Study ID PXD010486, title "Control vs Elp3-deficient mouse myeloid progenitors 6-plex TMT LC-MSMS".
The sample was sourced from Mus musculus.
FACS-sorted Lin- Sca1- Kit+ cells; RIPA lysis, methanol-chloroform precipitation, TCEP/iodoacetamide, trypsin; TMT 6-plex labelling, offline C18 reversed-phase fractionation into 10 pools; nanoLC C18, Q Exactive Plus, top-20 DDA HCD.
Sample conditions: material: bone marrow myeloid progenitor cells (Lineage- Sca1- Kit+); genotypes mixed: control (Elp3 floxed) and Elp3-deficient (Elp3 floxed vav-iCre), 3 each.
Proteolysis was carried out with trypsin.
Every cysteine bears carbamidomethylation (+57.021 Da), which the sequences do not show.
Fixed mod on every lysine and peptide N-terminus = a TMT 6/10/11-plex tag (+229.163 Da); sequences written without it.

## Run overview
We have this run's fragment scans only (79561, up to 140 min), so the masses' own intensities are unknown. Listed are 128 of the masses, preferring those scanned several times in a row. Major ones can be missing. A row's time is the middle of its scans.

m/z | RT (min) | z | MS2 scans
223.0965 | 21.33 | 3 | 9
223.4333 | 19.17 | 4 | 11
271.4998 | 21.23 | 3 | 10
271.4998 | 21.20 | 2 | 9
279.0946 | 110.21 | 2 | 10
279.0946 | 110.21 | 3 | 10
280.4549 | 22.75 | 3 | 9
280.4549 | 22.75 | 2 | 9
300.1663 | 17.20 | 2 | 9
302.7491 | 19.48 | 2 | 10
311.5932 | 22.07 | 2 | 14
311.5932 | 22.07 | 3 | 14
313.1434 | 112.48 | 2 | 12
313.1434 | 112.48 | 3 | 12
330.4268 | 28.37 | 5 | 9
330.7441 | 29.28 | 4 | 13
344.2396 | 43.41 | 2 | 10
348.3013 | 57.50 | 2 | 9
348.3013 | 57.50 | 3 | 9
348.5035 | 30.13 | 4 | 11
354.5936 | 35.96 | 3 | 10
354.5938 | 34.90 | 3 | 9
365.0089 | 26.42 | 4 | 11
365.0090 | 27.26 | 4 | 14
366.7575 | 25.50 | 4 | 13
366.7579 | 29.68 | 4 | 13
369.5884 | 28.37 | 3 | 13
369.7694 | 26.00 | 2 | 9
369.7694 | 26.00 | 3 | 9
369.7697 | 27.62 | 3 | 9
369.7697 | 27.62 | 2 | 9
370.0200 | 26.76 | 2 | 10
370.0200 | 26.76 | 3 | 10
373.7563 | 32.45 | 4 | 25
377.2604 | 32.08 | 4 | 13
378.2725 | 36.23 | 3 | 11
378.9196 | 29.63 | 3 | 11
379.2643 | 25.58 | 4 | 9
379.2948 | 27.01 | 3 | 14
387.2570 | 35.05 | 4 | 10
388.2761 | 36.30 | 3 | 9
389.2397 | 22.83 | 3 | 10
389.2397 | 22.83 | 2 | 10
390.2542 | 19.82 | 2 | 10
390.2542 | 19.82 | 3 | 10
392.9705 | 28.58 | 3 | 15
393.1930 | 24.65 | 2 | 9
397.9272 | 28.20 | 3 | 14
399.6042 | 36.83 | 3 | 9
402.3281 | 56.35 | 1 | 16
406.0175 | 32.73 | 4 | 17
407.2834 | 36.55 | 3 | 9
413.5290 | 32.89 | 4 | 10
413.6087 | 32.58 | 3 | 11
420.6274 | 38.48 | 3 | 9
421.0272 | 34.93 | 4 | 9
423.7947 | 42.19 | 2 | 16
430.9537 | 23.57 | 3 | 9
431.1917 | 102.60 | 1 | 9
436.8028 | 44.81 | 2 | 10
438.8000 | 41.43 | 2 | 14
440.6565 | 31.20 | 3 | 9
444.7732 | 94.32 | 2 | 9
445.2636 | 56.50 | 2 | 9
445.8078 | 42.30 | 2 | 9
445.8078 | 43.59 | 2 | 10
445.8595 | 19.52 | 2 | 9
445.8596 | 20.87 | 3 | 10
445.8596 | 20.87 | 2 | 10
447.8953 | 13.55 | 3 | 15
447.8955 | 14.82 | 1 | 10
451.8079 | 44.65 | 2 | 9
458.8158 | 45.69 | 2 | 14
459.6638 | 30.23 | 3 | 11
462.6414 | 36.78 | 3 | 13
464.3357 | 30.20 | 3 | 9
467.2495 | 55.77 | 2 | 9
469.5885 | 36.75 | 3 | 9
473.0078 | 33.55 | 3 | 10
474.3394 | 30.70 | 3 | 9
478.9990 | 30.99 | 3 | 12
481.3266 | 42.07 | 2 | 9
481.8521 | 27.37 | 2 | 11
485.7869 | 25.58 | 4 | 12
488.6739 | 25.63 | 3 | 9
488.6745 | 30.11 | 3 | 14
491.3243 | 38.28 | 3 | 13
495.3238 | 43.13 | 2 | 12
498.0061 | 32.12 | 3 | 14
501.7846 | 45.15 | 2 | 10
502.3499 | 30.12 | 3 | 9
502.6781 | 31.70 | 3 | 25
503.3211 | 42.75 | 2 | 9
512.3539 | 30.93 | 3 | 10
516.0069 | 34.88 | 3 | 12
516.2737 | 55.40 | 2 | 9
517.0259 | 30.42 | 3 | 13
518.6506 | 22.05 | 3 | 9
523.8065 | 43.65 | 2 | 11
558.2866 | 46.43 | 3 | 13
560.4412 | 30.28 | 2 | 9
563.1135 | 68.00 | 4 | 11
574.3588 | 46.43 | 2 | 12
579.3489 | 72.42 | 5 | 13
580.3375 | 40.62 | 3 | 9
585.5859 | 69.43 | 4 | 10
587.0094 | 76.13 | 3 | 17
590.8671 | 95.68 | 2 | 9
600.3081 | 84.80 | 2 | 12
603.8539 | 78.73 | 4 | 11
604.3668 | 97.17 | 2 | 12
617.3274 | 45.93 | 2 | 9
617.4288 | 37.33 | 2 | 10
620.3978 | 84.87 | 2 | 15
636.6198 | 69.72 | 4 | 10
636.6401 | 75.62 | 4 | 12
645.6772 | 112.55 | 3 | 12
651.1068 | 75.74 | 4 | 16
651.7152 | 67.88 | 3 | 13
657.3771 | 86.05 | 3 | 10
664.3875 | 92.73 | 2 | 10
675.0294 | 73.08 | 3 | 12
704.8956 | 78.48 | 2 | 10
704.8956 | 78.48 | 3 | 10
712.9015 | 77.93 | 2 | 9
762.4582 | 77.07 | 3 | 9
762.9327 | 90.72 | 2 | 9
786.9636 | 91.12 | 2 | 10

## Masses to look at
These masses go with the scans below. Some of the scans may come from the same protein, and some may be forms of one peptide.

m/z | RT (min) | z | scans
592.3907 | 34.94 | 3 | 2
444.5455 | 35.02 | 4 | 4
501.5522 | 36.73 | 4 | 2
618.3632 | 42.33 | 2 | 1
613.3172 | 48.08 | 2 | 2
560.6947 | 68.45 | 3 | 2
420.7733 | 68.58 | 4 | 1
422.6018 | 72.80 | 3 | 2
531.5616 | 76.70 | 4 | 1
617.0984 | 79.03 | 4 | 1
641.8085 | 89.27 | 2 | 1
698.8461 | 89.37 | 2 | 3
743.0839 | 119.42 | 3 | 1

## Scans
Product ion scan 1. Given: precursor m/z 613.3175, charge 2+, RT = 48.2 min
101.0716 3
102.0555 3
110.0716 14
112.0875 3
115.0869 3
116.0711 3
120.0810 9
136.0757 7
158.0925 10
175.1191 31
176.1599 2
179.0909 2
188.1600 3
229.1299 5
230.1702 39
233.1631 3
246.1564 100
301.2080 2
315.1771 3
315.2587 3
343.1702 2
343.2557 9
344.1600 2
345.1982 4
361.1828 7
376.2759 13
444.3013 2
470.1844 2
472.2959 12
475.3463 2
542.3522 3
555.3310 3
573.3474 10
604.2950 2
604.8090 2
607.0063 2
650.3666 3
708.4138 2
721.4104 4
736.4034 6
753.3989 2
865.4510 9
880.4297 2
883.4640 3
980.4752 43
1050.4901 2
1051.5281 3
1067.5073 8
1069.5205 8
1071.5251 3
Candidates: {"LETYEN[Deamidated]AR": "99%"}
From: Pre-mRNA-processing factor 6 (Prpf6, Q91YR7)
Peak assignments: 175.1191 -> y1; 246.1564 -> y2; 361.1828 -> y3; 343.2557 -> b1; 472.2959 -> b2; 573.3474 -> b3; 736.4034 -> b4; 865.4510 -> b5; 980.4752 -> b6; 1051.5281 -> b7; 158.0925 -> y1-17; 229.1299 -> y2-17; 343.1702 -> y3-18; 344.1600 -> y3-17; 555.3310 -> b3-18; 315.2587 -> a1; 444.3013 -> a2; 708.4138 -> a4; 604.8090 -> prec-17^2+; 102.0555 -> immonium E; 112.0875 -> immonium R-17; 136.0757 -> immonium Y; 230.1702 -> cleaved tag

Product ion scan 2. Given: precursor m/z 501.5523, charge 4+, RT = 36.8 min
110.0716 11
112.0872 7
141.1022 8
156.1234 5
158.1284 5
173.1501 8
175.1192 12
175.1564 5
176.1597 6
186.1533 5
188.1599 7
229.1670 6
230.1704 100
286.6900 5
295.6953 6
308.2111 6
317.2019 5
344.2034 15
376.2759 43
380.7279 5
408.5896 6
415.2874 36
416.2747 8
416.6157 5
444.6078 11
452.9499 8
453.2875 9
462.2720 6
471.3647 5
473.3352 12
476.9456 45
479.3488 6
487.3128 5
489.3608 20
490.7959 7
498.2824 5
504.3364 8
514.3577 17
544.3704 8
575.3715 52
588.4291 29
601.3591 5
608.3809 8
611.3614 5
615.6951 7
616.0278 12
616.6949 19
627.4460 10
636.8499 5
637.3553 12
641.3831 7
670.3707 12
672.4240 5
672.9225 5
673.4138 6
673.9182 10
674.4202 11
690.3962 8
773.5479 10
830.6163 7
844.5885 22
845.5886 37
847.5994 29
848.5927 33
Candidates: {"SVRDTPAKN[Deamidated]AQK": "98%"}
From: Nucleophosmin (Npm1, Q61937)
Peak assignments: 376.2759 -> y1; 504.3364 -> y2; 575.3715 -> y3; 690.3962 -> y4; 608.3809 -> y7^2+; 317.2019 -> b1; 416.2747 -> b2; 286.6900 -> b3^2+; 344.2034 -> b4^2+; 476.9456 -> b9^3+; 487.3128 -> y2-17; 670.3707 -> b4-17; 641.3831 -> internal PAKN[Deamidated]; 112.0872 -> immonium R-17; 230.1704 -> cleaved tag

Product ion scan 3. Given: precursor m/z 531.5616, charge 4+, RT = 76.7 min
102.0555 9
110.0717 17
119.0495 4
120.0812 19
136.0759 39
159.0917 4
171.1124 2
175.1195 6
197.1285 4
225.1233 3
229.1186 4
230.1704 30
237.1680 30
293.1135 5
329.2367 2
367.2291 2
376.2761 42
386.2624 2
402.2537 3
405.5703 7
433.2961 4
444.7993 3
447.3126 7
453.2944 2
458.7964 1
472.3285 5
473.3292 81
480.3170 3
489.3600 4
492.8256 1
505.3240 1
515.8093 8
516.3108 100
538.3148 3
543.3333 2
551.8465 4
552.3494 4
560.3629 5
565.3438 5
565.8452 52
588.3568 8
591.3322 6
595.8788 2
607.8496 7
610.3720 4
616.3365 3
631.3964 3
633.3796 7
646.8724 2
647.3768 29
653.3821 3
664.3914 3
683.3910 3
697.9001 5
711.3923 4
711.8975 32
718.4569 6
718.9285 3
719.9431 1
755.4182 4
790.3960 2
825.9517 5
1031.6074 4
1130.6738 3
Candidates: {"KESLDVYELDPK": "99%"}
From: Acid ceramidase (Asah1, Q9WV54)
Peak assignments: 376.2761 -> y1; 473.3292 -> y2; 237.1680 -> y2^2+; 588.3568 -> y3; 402.2537 -> b3^2+; 458.7964 -> b4^2+; 1031.6074 -> b5; 516.3108 -> b5^2+; 1130.6738 -> b6; 565.8452 -> b6^2+; 647.3768 -> b7^2+; 711.8975 -> b8^2+; 825.9517 -> b10^2+; 229.1186 -> internal LD; 293.1135 -> internal YE; 102.0555 -> immonium E; 136.0759 -> immonium Y; 230.1704 -> cleaved tag

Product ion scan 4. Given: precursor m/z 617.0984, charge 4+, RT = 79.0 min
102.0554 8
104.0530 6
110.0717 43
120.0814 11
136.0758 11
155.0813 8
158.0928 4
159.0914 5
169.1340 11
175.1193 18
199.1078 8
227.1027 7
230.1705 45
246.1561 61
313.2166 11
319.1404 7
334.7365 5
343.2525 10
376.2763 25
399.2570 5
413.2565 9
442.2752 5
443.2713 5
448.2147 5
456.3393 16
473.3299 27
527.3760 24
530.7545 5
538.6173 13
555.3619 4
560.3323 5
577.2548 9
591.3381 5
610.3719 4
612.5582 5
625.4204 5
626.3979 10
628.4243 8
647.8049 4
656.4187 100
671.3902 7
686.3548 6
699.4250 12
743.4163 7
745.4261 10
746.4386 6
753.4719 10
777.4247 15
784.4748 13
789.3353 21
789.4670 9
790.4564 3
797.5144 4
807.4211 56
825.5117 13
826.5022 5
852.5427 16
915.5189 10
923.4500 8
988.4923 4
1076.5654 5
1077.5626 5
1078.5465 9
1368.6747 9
Candidates: {"LLAEPVPGIKAEPDESN[Deamidated]AR": "99%"}
From: Ubiquitin-conjugating enzyme E2 N (Ube2n, P61089)
Peak assignments: 175.1193 -> y1; 246.1561 -> y2; 448.2147 -> y4; 577.2548 -> y5; 789.3353 -> y7; 807.4211 -> y13^2+; 538.6173 -> y13^3+; 343.2525 -> b1; 456.3393 -> b2; 527.3760 -> b3; 656.4187 -> b4; 753.4719 -> b5; 852.5427 -> b6; 158.0928 -> y1-17; 628.4243 -> a4; 155.0813 -> internal PG; 199.1078 -> internal EP-28; 227.1027 -> internal EP; 625.4204 -> internal PGIK; 102.0554 -> immonium E; 230.1705 -> cleaved tag

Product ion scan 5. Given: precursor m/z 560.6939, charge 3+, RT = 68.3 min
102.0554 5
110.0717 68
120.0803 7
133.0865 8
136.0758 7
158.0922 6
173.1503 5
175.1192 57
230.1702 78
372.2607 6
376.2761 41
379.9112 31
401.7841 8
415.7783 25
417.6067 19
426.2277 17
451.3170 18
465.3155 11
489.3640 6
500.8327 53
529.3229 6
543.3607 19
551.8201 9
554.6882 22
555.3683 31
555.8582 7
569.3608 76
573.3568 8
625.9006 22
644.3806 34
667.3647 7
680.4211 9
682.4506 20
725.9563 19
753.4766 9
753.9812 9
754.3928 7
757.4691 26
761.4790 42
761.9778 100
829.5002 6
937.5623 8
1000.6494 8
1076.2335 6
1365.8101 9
Candidates: {"GKVSVAHLLAAR": "99%"}
From: Protein FAM98A (Fam98a, Q3TJZ6)
Peak assignments: 175.1192 -> y1; 543.3607 -> y5; 680.4211 -> y6; 937.5623 -> y9; 372.2607 -> b3^2+; 415.7783 -> b4^2+; 465.3155 -> b5^2+; 1000.6494 -> b6; 500.8327 -> b6^2+; 569.3608 -> b7^2+; 625.9006 -> b8^2+; 682.4506 -> b9^2+; 753.4766 -> b11^2+; 158.0922 -> y1-17; 554.6882 -> prec-18^3+; 110.0717 -> immonium H; 230.1702 -> cleaved tag; 753.9812 -> b11^2+ isotope

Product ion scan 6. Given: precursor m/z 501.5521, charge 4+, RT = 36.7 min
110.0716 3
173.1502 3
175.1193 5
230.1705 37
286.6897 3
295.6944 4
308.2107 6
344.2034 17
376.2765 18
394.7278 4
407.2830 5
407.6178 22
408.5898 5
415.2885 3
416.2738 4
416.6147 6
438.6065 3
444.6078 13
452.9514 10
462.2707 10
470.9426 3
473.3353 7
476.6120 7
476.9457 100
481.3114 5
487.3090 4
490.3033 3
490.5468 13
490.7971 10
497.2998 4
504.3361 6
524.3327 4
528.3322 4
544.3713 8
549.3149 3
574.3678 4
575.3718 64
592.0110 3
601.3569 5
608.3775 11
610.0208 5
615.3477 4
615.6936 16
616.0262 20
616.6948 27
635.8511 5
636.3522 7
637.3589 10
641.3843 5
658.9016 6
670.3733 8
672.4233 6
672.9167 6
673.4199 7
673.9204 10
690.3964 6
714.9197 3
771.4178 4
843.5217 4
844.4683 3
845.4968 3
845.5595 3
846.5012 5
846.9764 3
Same precursor as scan 2 and at about the same time. Recurring here: scan 2's b3^2+, b4^2+, b9^3+, y1, y2, y3, y4 and y7^2+.
Candidates: {"SVRDTPAKN[Deamidated]AQK": "99%"}
From: Nucleophosmin (Npm1, Q61937)
Peak assignments: 376.2765 -> y1; 504.3361 -> y2; 575.3718 -> y3; 690.3964 -> y4; 524.3327 -> y5^2+; 608.3775 -> y7^2+; 658.9016 -> y8^2+; 416.2738 -> b2; 286.6897 -> b3^2+; 344.2034 -> b4^2+; 394.7278 -> b5^2+; 438.6065 -> b8^3+; 714.9197 -> b9^2+; 476.9457 -> b9^3+; 487.3090 -> y2-17; 670.3733 -> b4-17; 771.4178 -> b5-17; 497.2998 -> prec-17^4+; 641.3843 -> internal PAKN[Deamidated]; 230.1705 -> cleaved tag

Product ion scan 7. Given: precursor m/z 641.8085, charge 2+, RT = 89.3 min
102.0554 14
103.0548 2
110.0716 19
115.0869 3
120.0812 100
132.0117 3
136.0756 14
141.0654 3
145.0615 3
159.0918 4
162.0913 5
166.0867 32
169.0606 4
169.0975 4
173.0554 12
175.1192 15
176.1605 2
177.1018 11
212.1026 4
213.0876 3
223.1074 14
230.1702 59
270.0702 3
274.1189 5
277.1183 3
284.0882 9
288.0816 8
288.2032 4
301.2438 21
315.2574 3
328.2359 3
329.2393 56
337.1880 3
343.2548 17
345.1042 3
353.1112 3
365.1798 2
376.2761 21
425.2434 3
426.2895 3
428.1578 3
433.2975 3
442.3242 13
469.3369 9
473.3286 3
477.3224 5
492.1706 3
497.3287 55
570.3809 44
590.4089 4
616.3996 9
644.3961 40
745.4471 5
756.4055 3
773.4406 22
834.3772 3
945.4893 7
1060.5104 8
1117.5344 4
Candidates: {"VPAFEGDDGF": "90%"}
From: Elongation factor 1-gamma (Eef1g, Q9D8N0)
Peak assignments: 166.0867 -> y1; 223.1074 -> y2; 329.2393 -> b1; 426.2895 -> b2; 497.3287 -> b3; 644.3961 -> b4; 773.4406 -> b5; 945.4893 -> b7; 1060.5104 -> b8; 1117.5344 -> b9; 492.1706 -> y5-18; 301.2438 -> a1; 469.3369 -> a3; 616.3996 -> a4; 745.4471 -> a5; 145.0615 -> internal GD-28; 169.0975 -> internal PA; 173.0554 -> internal GD; 277.1183 -> internal FE; 288.0816 -> internal GDD; 345.1042 -> internal GDDG; 102.0554 -> immonium E; 120.0812 -> immonium F; 230.1702 -> cleaved tag

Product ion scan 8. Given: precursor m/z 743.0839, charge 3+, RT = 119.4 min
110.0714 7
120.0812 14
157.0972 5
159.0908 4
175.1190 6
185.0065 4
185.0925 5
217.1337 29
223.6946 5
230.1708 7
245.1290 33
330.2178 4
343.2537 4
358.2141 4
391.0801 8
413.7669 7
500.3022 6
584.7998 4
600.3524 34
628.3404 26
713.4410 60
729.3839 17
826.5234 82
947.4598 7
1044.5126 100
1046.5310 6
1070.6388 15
Candidates: {"LAADLLPFIPSMTPGEVAR": "99%"}
From: FAST kinase domain-containing protein 4 (Tbrg4, Q91YM4)
Peak assignments: 175.1190 -> y1; 628.3404 -> y6; 729.3839 -> y7; 947.4598 -> y9; 1044.5126 -> y10; 343.2537 -> b1; 600.3524 -> b4; 713.4410 -> b5; 826.5234 -> b6; 1070.6388 -> b8; 157.0972 -> internal PS-28; 185.0925 -> internal PS; 217.1337 -> internal PF-28; 245.1290 -> internal PF; 358.2141 -> internal LPF; 120.0812 -> immonium F; 230.1708 -> cleaved tag

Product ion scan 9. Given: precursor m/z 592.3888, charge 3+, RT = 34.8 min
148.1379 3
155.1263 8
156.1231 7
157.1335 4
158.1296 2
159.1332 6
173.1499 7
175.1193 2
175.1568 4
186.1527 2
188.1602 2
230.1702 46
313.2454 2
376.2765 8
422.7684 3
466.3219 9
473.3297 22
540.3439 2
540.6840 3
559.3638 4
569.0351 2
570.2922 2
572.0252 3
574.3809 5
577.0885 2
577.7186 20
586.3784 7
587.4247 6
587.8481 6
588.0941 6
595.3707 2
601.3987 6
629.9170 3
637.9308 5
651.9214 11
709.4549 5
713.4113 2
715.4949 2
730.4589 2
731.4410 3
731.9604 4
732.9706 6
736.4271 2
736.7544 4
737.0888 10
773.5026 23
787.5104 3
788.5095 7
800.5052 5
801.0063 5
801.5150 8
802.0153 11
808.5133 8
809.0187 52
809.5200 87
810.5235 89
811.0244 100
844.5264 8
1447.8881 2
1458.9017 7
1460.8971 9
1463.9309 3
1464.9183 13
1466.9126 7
Candidates: {"KQEKTPK": "90%"}
From: Nucleophosmin (Npm1, Q61937) (or a close relative)
Peak assignments: 376.2765 -> y1; 473.3297 -> y2; 574.3809 -> y3; 466.3219 -> y4^2+; 587.4247 -> b1; 715.4949 -> b2; 844.5264 -> b3; 422.7684 -> b3^2+; 601.3987 -> b4^2+; 651.9214 -> b5^2+; 230.1702 -> cleaved tag

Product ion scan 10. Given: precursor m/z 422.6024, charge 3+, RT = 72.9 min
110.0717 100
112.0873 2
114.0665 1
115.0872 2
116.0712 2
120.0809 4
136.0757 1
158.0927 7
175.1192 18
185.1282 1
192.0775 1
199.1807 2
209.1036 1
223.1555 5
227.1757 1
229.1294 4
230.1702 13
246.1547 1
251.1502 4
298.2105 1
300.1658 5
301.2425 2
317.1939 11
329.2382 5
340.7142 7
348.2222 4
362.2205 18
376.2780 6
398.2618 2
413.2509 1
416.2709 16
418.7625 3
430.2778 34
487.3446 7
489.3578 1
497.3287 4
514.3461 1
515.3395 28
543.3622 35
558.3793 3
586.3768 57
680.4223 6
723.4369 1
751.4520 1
Relative to scan 5, the neutral mass is about 414.27 Da lighter. Recurring here: that scan's y1, y5 and y6. Moved by the same mass, divided by the ion's charge: scan 5's b6 to 586.3768 (b4 here), b7^2+ to 362.2205 (b5^2+ here), b8^2+ to 418.7625 (b6^2+ here).
Candidates: {"VSVAHLLAAR": "99%"}
From: Protein FAM98A (Fam98a, Q3TJZ6)
Peak assignments: 175.1192 -> y1; 246.1547 -> y2; 317.1939 -> y3; 430.2778 -> y4; 543.3622 -> y5; 680.4223 -> y6; 340.7142 -> y6^2+; 751.4520 -> y7; 329.2382 -> b1; 416.2709 -> b2; 515.3395 -> b3; 586.3768 -> b4; 723.4369 -> b5; 362.2205 -> b5^2+; 418.7625 -> b6^2+; 158.0927 -> y1-17; 229.1294 -> y2-17; 300.1658 -> y3-17; 413.2509 -> y4-17; 398.2618 -> b2-18; 497.3287 -> b3-18; 301.2425 -> a1; 487.3446 -> a3; 558.3793 -> a4; 185.1282 -> internal LA; 199.1807 -> internal LL-28; 209.1036 -> internal AH; 223.1555 -> internal HL-28; 227.1757 -> internal LL; 251.1502 -> internal HL; 298.2105 -> internal LLA; 110.0717 -> immonium H; 112.0873 -> immonium R-17; 230.1702 -> cleaved tag

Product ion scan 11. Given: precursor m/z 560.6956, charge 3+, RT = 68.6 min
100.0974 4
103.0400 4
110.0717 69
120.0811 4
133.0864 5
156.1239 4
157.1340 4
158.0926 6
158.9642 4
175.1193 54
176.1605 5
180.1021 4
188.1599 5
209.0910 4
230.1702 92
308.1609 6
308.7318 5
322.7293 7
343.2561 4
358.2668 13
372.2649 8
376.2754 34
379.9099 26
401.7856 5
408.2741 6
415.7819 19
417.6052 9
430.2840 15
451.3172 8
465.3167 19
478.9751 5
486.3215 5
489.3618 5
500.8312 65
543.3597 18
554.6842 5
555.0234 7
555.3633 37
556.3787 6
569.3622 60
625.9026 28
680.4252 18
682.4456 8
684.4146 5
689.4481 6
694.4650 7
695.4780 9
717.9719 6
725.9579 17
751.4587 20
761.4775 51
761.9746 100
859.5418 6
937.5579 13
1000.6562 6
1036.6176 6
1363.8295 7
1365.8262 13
Same precursor as scan 5 and at about the same time. Recurring here: that scan's b6^2+, b7^2+, b8^2+, b9^2+, y1, y5, y6 and y9.
Candidates: {"GKVSVAHLLAAR": "99%"}
From: Protein FAM98A (Fam98a, Q3TJZ6)
Peak assignments: 175.1193 -> y1; 430.2840 -> y4; 543.3597 -> y5; 680.4252 -> y6; 751.4587 -> y7; 937.5579 -> y9; 1036.6176 -> y10; 322.7293 -> b2^2+; 372.2649 -> b3^2+; 415.7819 -> b4^2+; 465.3167 -> b5^2+; 1000.6562 -> b6; 500.8312 -> b6^2+; 569.3622 -> b7^2+; 625.9026 -> b8^2+; 682.4456 -> b9^2+; 717.9719 -> b10^2+; 158.0926 -> y1-17; 554.6842 -> prec-18^3+; 555.0234 -> prec-17^3+; 110.0717 -> immonium H; 230.1702 -> cleaved tag

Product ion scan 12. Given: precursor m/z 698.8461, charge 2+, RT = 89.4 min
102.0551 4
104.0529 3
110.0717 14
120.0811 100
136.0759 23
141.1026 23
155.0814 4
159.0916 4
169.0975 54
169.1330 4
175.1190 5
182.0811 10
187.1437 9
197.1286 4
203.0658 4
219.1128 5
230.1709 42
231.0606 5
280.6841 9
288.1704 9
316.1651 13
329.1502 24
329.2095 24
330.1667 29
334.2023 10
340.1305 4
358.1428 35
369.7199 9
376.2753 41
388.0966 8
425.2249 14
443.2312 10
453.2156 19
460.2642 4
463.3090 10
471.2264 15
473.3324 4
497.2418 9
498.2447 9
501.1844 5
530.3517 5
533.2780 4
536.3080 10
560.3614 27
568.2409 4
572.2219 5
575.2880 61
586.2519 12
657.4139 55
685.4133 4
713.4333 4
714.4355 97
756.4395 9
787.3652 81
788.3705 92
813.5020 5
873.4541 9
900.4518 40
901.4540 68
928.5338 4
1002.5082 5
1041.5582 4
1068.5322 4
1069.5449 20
Candidates: {"TEDPDLPAFY": "98%"}
From: Pre-mRNA-processing-splicing factor 8 (Prpf8, Q99PV0)
Peak assignments: 182.0811 -> y1; 329.1502 -> y2; 497.2418 -> y4; 460.2642 -> b2; 575.2880 -> b3; 787.3652 -> b5; 900.4518 -> b6; 1068.5322 -> b8; 316.1651 -> internal PAF; 102.0551 -> immonium E; 120.0811 -> immonium F; 136.0759 -> immonium Y; 230.1709 -> cleaved tag

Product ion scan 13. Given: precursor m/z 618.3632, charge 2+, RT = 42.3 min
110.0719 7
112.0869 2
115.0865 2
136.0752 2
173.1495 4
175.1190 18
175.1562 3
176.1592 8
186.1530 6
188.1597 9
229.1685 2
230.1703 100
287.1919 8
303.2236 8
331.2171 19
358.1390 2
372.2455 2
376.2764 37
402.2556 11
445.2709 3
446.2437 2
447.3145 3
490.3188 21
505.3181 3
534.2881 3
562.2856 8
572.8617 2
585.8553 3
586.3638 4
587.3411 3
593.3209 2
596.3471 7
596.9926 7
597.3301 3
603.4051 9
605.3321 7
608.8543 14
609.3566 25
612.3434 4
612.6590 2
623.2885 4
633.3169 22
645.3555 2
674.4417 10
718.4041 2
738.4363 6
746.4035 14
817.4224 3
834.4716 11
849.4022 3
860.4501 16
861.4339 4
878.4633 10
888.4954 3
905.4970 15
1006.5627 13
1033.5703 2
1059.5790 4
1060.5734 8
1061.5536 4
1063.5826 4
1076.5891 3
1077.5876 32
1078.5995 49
Candidates: {"TACAINK": "99%"}
From: Protein FAM98A (Fam98a, Q3TJZ6) (or a close relative)
Peak assignments: 376.2764 -> y1; 490.3188 -> y2; 603.4051 -> y3; 674.4417 -> y4; 834.4716 -> y5; 905.4970 -> y6; 331.2171 -> b1; 402.2556 -> b2; 562.2856 -> b3; 633.3169 -> b4; 746.4035 -> b5; 860.4501 -> b6; 303.2236 -> a1; 534.2881 -> a3; 605.3321 -> a4; 609.3566 -> prec-18^2+; 230.1703 -> cleaved tag

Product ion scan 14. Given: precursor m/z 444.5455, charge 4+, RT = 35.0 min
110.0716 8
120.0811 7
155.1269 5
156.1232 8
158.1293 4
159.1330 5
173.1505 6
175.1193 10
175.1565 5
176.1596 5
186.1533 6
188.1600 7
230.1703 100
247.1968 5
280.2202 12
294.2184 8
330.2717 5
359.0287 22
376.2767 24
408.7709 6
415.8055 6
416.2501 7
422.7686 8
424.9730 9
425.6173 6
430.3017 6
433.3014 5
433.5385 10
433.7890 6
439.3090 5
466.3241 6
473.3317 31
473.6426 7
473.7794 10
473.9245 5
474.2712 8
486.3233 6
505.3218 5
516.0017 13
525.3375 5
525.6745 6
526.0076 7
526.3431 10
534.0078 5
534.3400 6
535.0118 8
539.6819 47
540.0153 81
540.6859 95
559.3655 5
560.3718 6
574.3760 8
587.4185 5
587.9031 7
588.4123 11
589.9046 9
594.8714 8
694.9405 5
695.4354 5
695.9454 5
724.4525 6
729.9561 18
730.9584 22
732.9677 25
Same neutral mass as scan 9, at another charge and at about the same time. Recurring here: scan 9's b3^2+, y1, y2, y3 and y4^2+.
Candidates: {"KQEKTPK": "90%"}
From: Nucleophosmin (Npm1, Q61937) (or a close relative)
Peak assignments: 376.2767 -> y1; 473.3317 -> y2; 574.3760 -> y3; 466.3241 -> y4^2+; 594.8714 -> y6^2+; 294.2184 -> b1^2+; 422.7686 -> b3^2+; 230.1703 -> cleaved tag

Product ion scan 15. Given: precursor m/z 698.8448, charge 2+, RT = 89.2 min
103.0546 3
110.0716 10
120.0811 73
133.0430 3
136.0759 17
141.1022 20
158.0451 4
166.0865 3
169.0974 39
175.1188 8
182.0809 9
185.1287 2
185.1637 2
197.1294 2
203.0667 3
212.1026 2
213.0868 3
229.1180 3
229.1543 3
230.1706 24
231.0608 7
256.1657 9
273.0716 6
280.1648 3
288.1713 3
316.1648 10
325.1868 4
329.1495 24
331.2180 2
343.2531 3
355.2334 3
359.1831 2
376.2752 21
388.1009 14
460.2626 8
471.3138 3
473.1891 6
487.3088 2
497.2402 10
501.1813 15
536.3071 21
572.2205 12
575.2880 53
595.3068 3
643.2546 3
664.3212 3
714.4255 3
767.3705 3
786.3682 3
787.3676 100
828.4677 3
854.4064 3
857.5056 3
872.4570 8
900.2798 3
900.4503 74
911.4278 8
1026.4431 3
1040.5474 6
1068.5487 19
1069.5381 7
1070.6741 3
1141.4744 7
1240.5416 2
Same precursor as scan 12 and at about the same time. Recurring here: that scan's b2, b3, b5, b6, b8, y1, y2 and y4.
Candidates: {"TEDPDLPAFY": "99%"}
From: Pre-mRNA-processing-splicing factor 8 (Prpf8, Q99PV0)
Peak assignments: 182.0809 -> y1; 329.1495 -> y2; 497.2402 -> y4; 331.2180 -> b1; 460.2626 -> b2; 575.2880 -> b3; 787.3676 -> b5; 900.4503 -> b6; 1068.5487 -> b8; 872.4570 -> a6; 1040.5474 -> a8; 141.1022 -> internal PA-28; 169.0974 -> internal PA; 213.0868 -> internal DP; 229.1180 -> internal DL; 316.1648 -> internal PAF; 120.0811 -> immonium F; 136.0759 -> immonium Y; 230.1706 -> cleaved tag

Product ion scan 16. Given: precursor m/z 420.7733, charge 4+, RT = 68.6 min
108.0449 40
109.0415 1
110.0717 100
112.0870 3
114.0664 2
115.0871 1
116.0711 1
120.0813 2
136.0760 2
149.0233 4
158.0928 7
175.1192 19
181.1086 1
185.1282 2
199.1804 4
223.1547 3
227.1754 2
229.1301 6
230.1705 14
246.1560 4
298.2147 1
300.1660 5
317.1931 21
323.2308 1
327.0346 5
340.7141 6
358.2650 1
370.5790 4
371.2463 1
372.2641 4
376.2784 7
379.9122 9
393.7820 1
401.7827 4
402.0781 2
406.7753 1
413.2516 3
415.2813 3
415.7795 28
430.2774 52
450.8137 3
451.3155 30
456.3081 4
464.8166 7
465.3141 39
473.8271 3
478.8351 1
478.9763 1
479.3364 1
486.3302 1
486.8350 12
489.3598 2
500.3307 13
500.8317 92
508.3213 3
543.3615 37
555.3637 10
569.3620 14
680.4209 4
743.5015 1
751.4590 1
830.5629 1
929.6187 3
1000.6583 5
Same neutral mass as scan 11, in a different charge state and at about the same time. Recurring here: scan 11's b6, b6^2+, b7^2+, y1, y4, y5, y6 and y7.
Candidates: {"GKVSVAHLLAAR": "99%"}
From: Protein FAM98A (Fam98a, Q3TJZ6)
Peak assignments: 175.1192 -> y1; 246.1560 -> y2; 317.1931 -> y3; 430.2774 -> y4; 543.3615 -> y5; 680.4209 -> y6; 340.7141 -> y6^2+; 751.4590 -> y7; 372.2641 -> b3^2+; 415.7795 -> b4^2+; 929.6187 -> b5; 465.3141 -> b5^2+; 1000.6583 -> b6; 500.8317 -> b6^2+; 569.3620 -> b7^2+; 379.9122 -> b7^3+; 478.9763 -> b10^3+; 158.0928 -> y1-17; 229.1301 -> y2-17; 300.1660 -> y3-17; 413.2516 -> y4-17; 406.7753 -> b4-18^2+; 456.3081 -> b5-18^2+; 185.1282 -> internal LA; 199.1804 -> internal LL-28; 227.1754 -> internal LL; 298.2147 -> internal LLA; 110.0717 -> immonium H; 112.0870 -> immonium R-17; 230.1705 -> cleaved tag

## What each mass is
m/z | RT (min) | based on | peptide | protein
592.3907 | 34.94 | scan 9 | KQEKTPK | Npm1 (or a close relative)
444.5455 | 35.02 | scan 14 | KQEKTPK | Npm1 (or a close relative)
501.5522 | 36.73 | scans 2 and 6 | SVRDTPAKN[Deamidated]AQK | Npm1
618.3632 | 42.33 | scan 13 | TACAINK | Fam98a (or a close relative)
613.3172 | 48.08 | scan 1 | LETYEN[Deamidated]AR | Prpf6
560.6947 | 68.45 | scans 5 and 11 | GKVSVAHLLAAR | Fam98a
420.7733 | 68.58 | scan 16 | GKVSVAHLLAAR | Fam98a
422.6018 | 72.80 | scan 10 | VSVAHLLAAR | Fam98a
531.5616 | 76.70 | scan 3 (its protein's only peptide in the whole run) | KESLDVYELDPK | Asah1 (rests on one peptide)
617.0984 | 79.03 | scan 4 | LLAEPVPGIKAEPDESN[Deamidated]AR | Ube2n
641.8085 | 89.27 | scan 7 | VPAFEGDDGF | Eef1g
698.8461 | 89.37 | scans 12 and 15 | TEDPDLPAFY | Prpf8
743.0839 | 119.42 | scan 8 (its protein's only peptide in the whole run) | LAADLLPFIPSMTPGEVAR | Tbrg4 (rests on one peptide)

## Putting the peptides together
- Scans 2, 6, 9 and 14: 2 peptides of Nucleophosmin (Npm1, Q61937). These scans cover residues 194-205 and 228-234 of its 292 residues. 1 of the peptides could also come from a close relative.
- Scans 5, 10, 11, 13 and 16: 3 peptides of Protein FAM98A (Fam98a, Q3TJZ6). These scans cover residues 261-272 and 290-296 of its 515 residues. 1 of the peptides could also come from a close relative.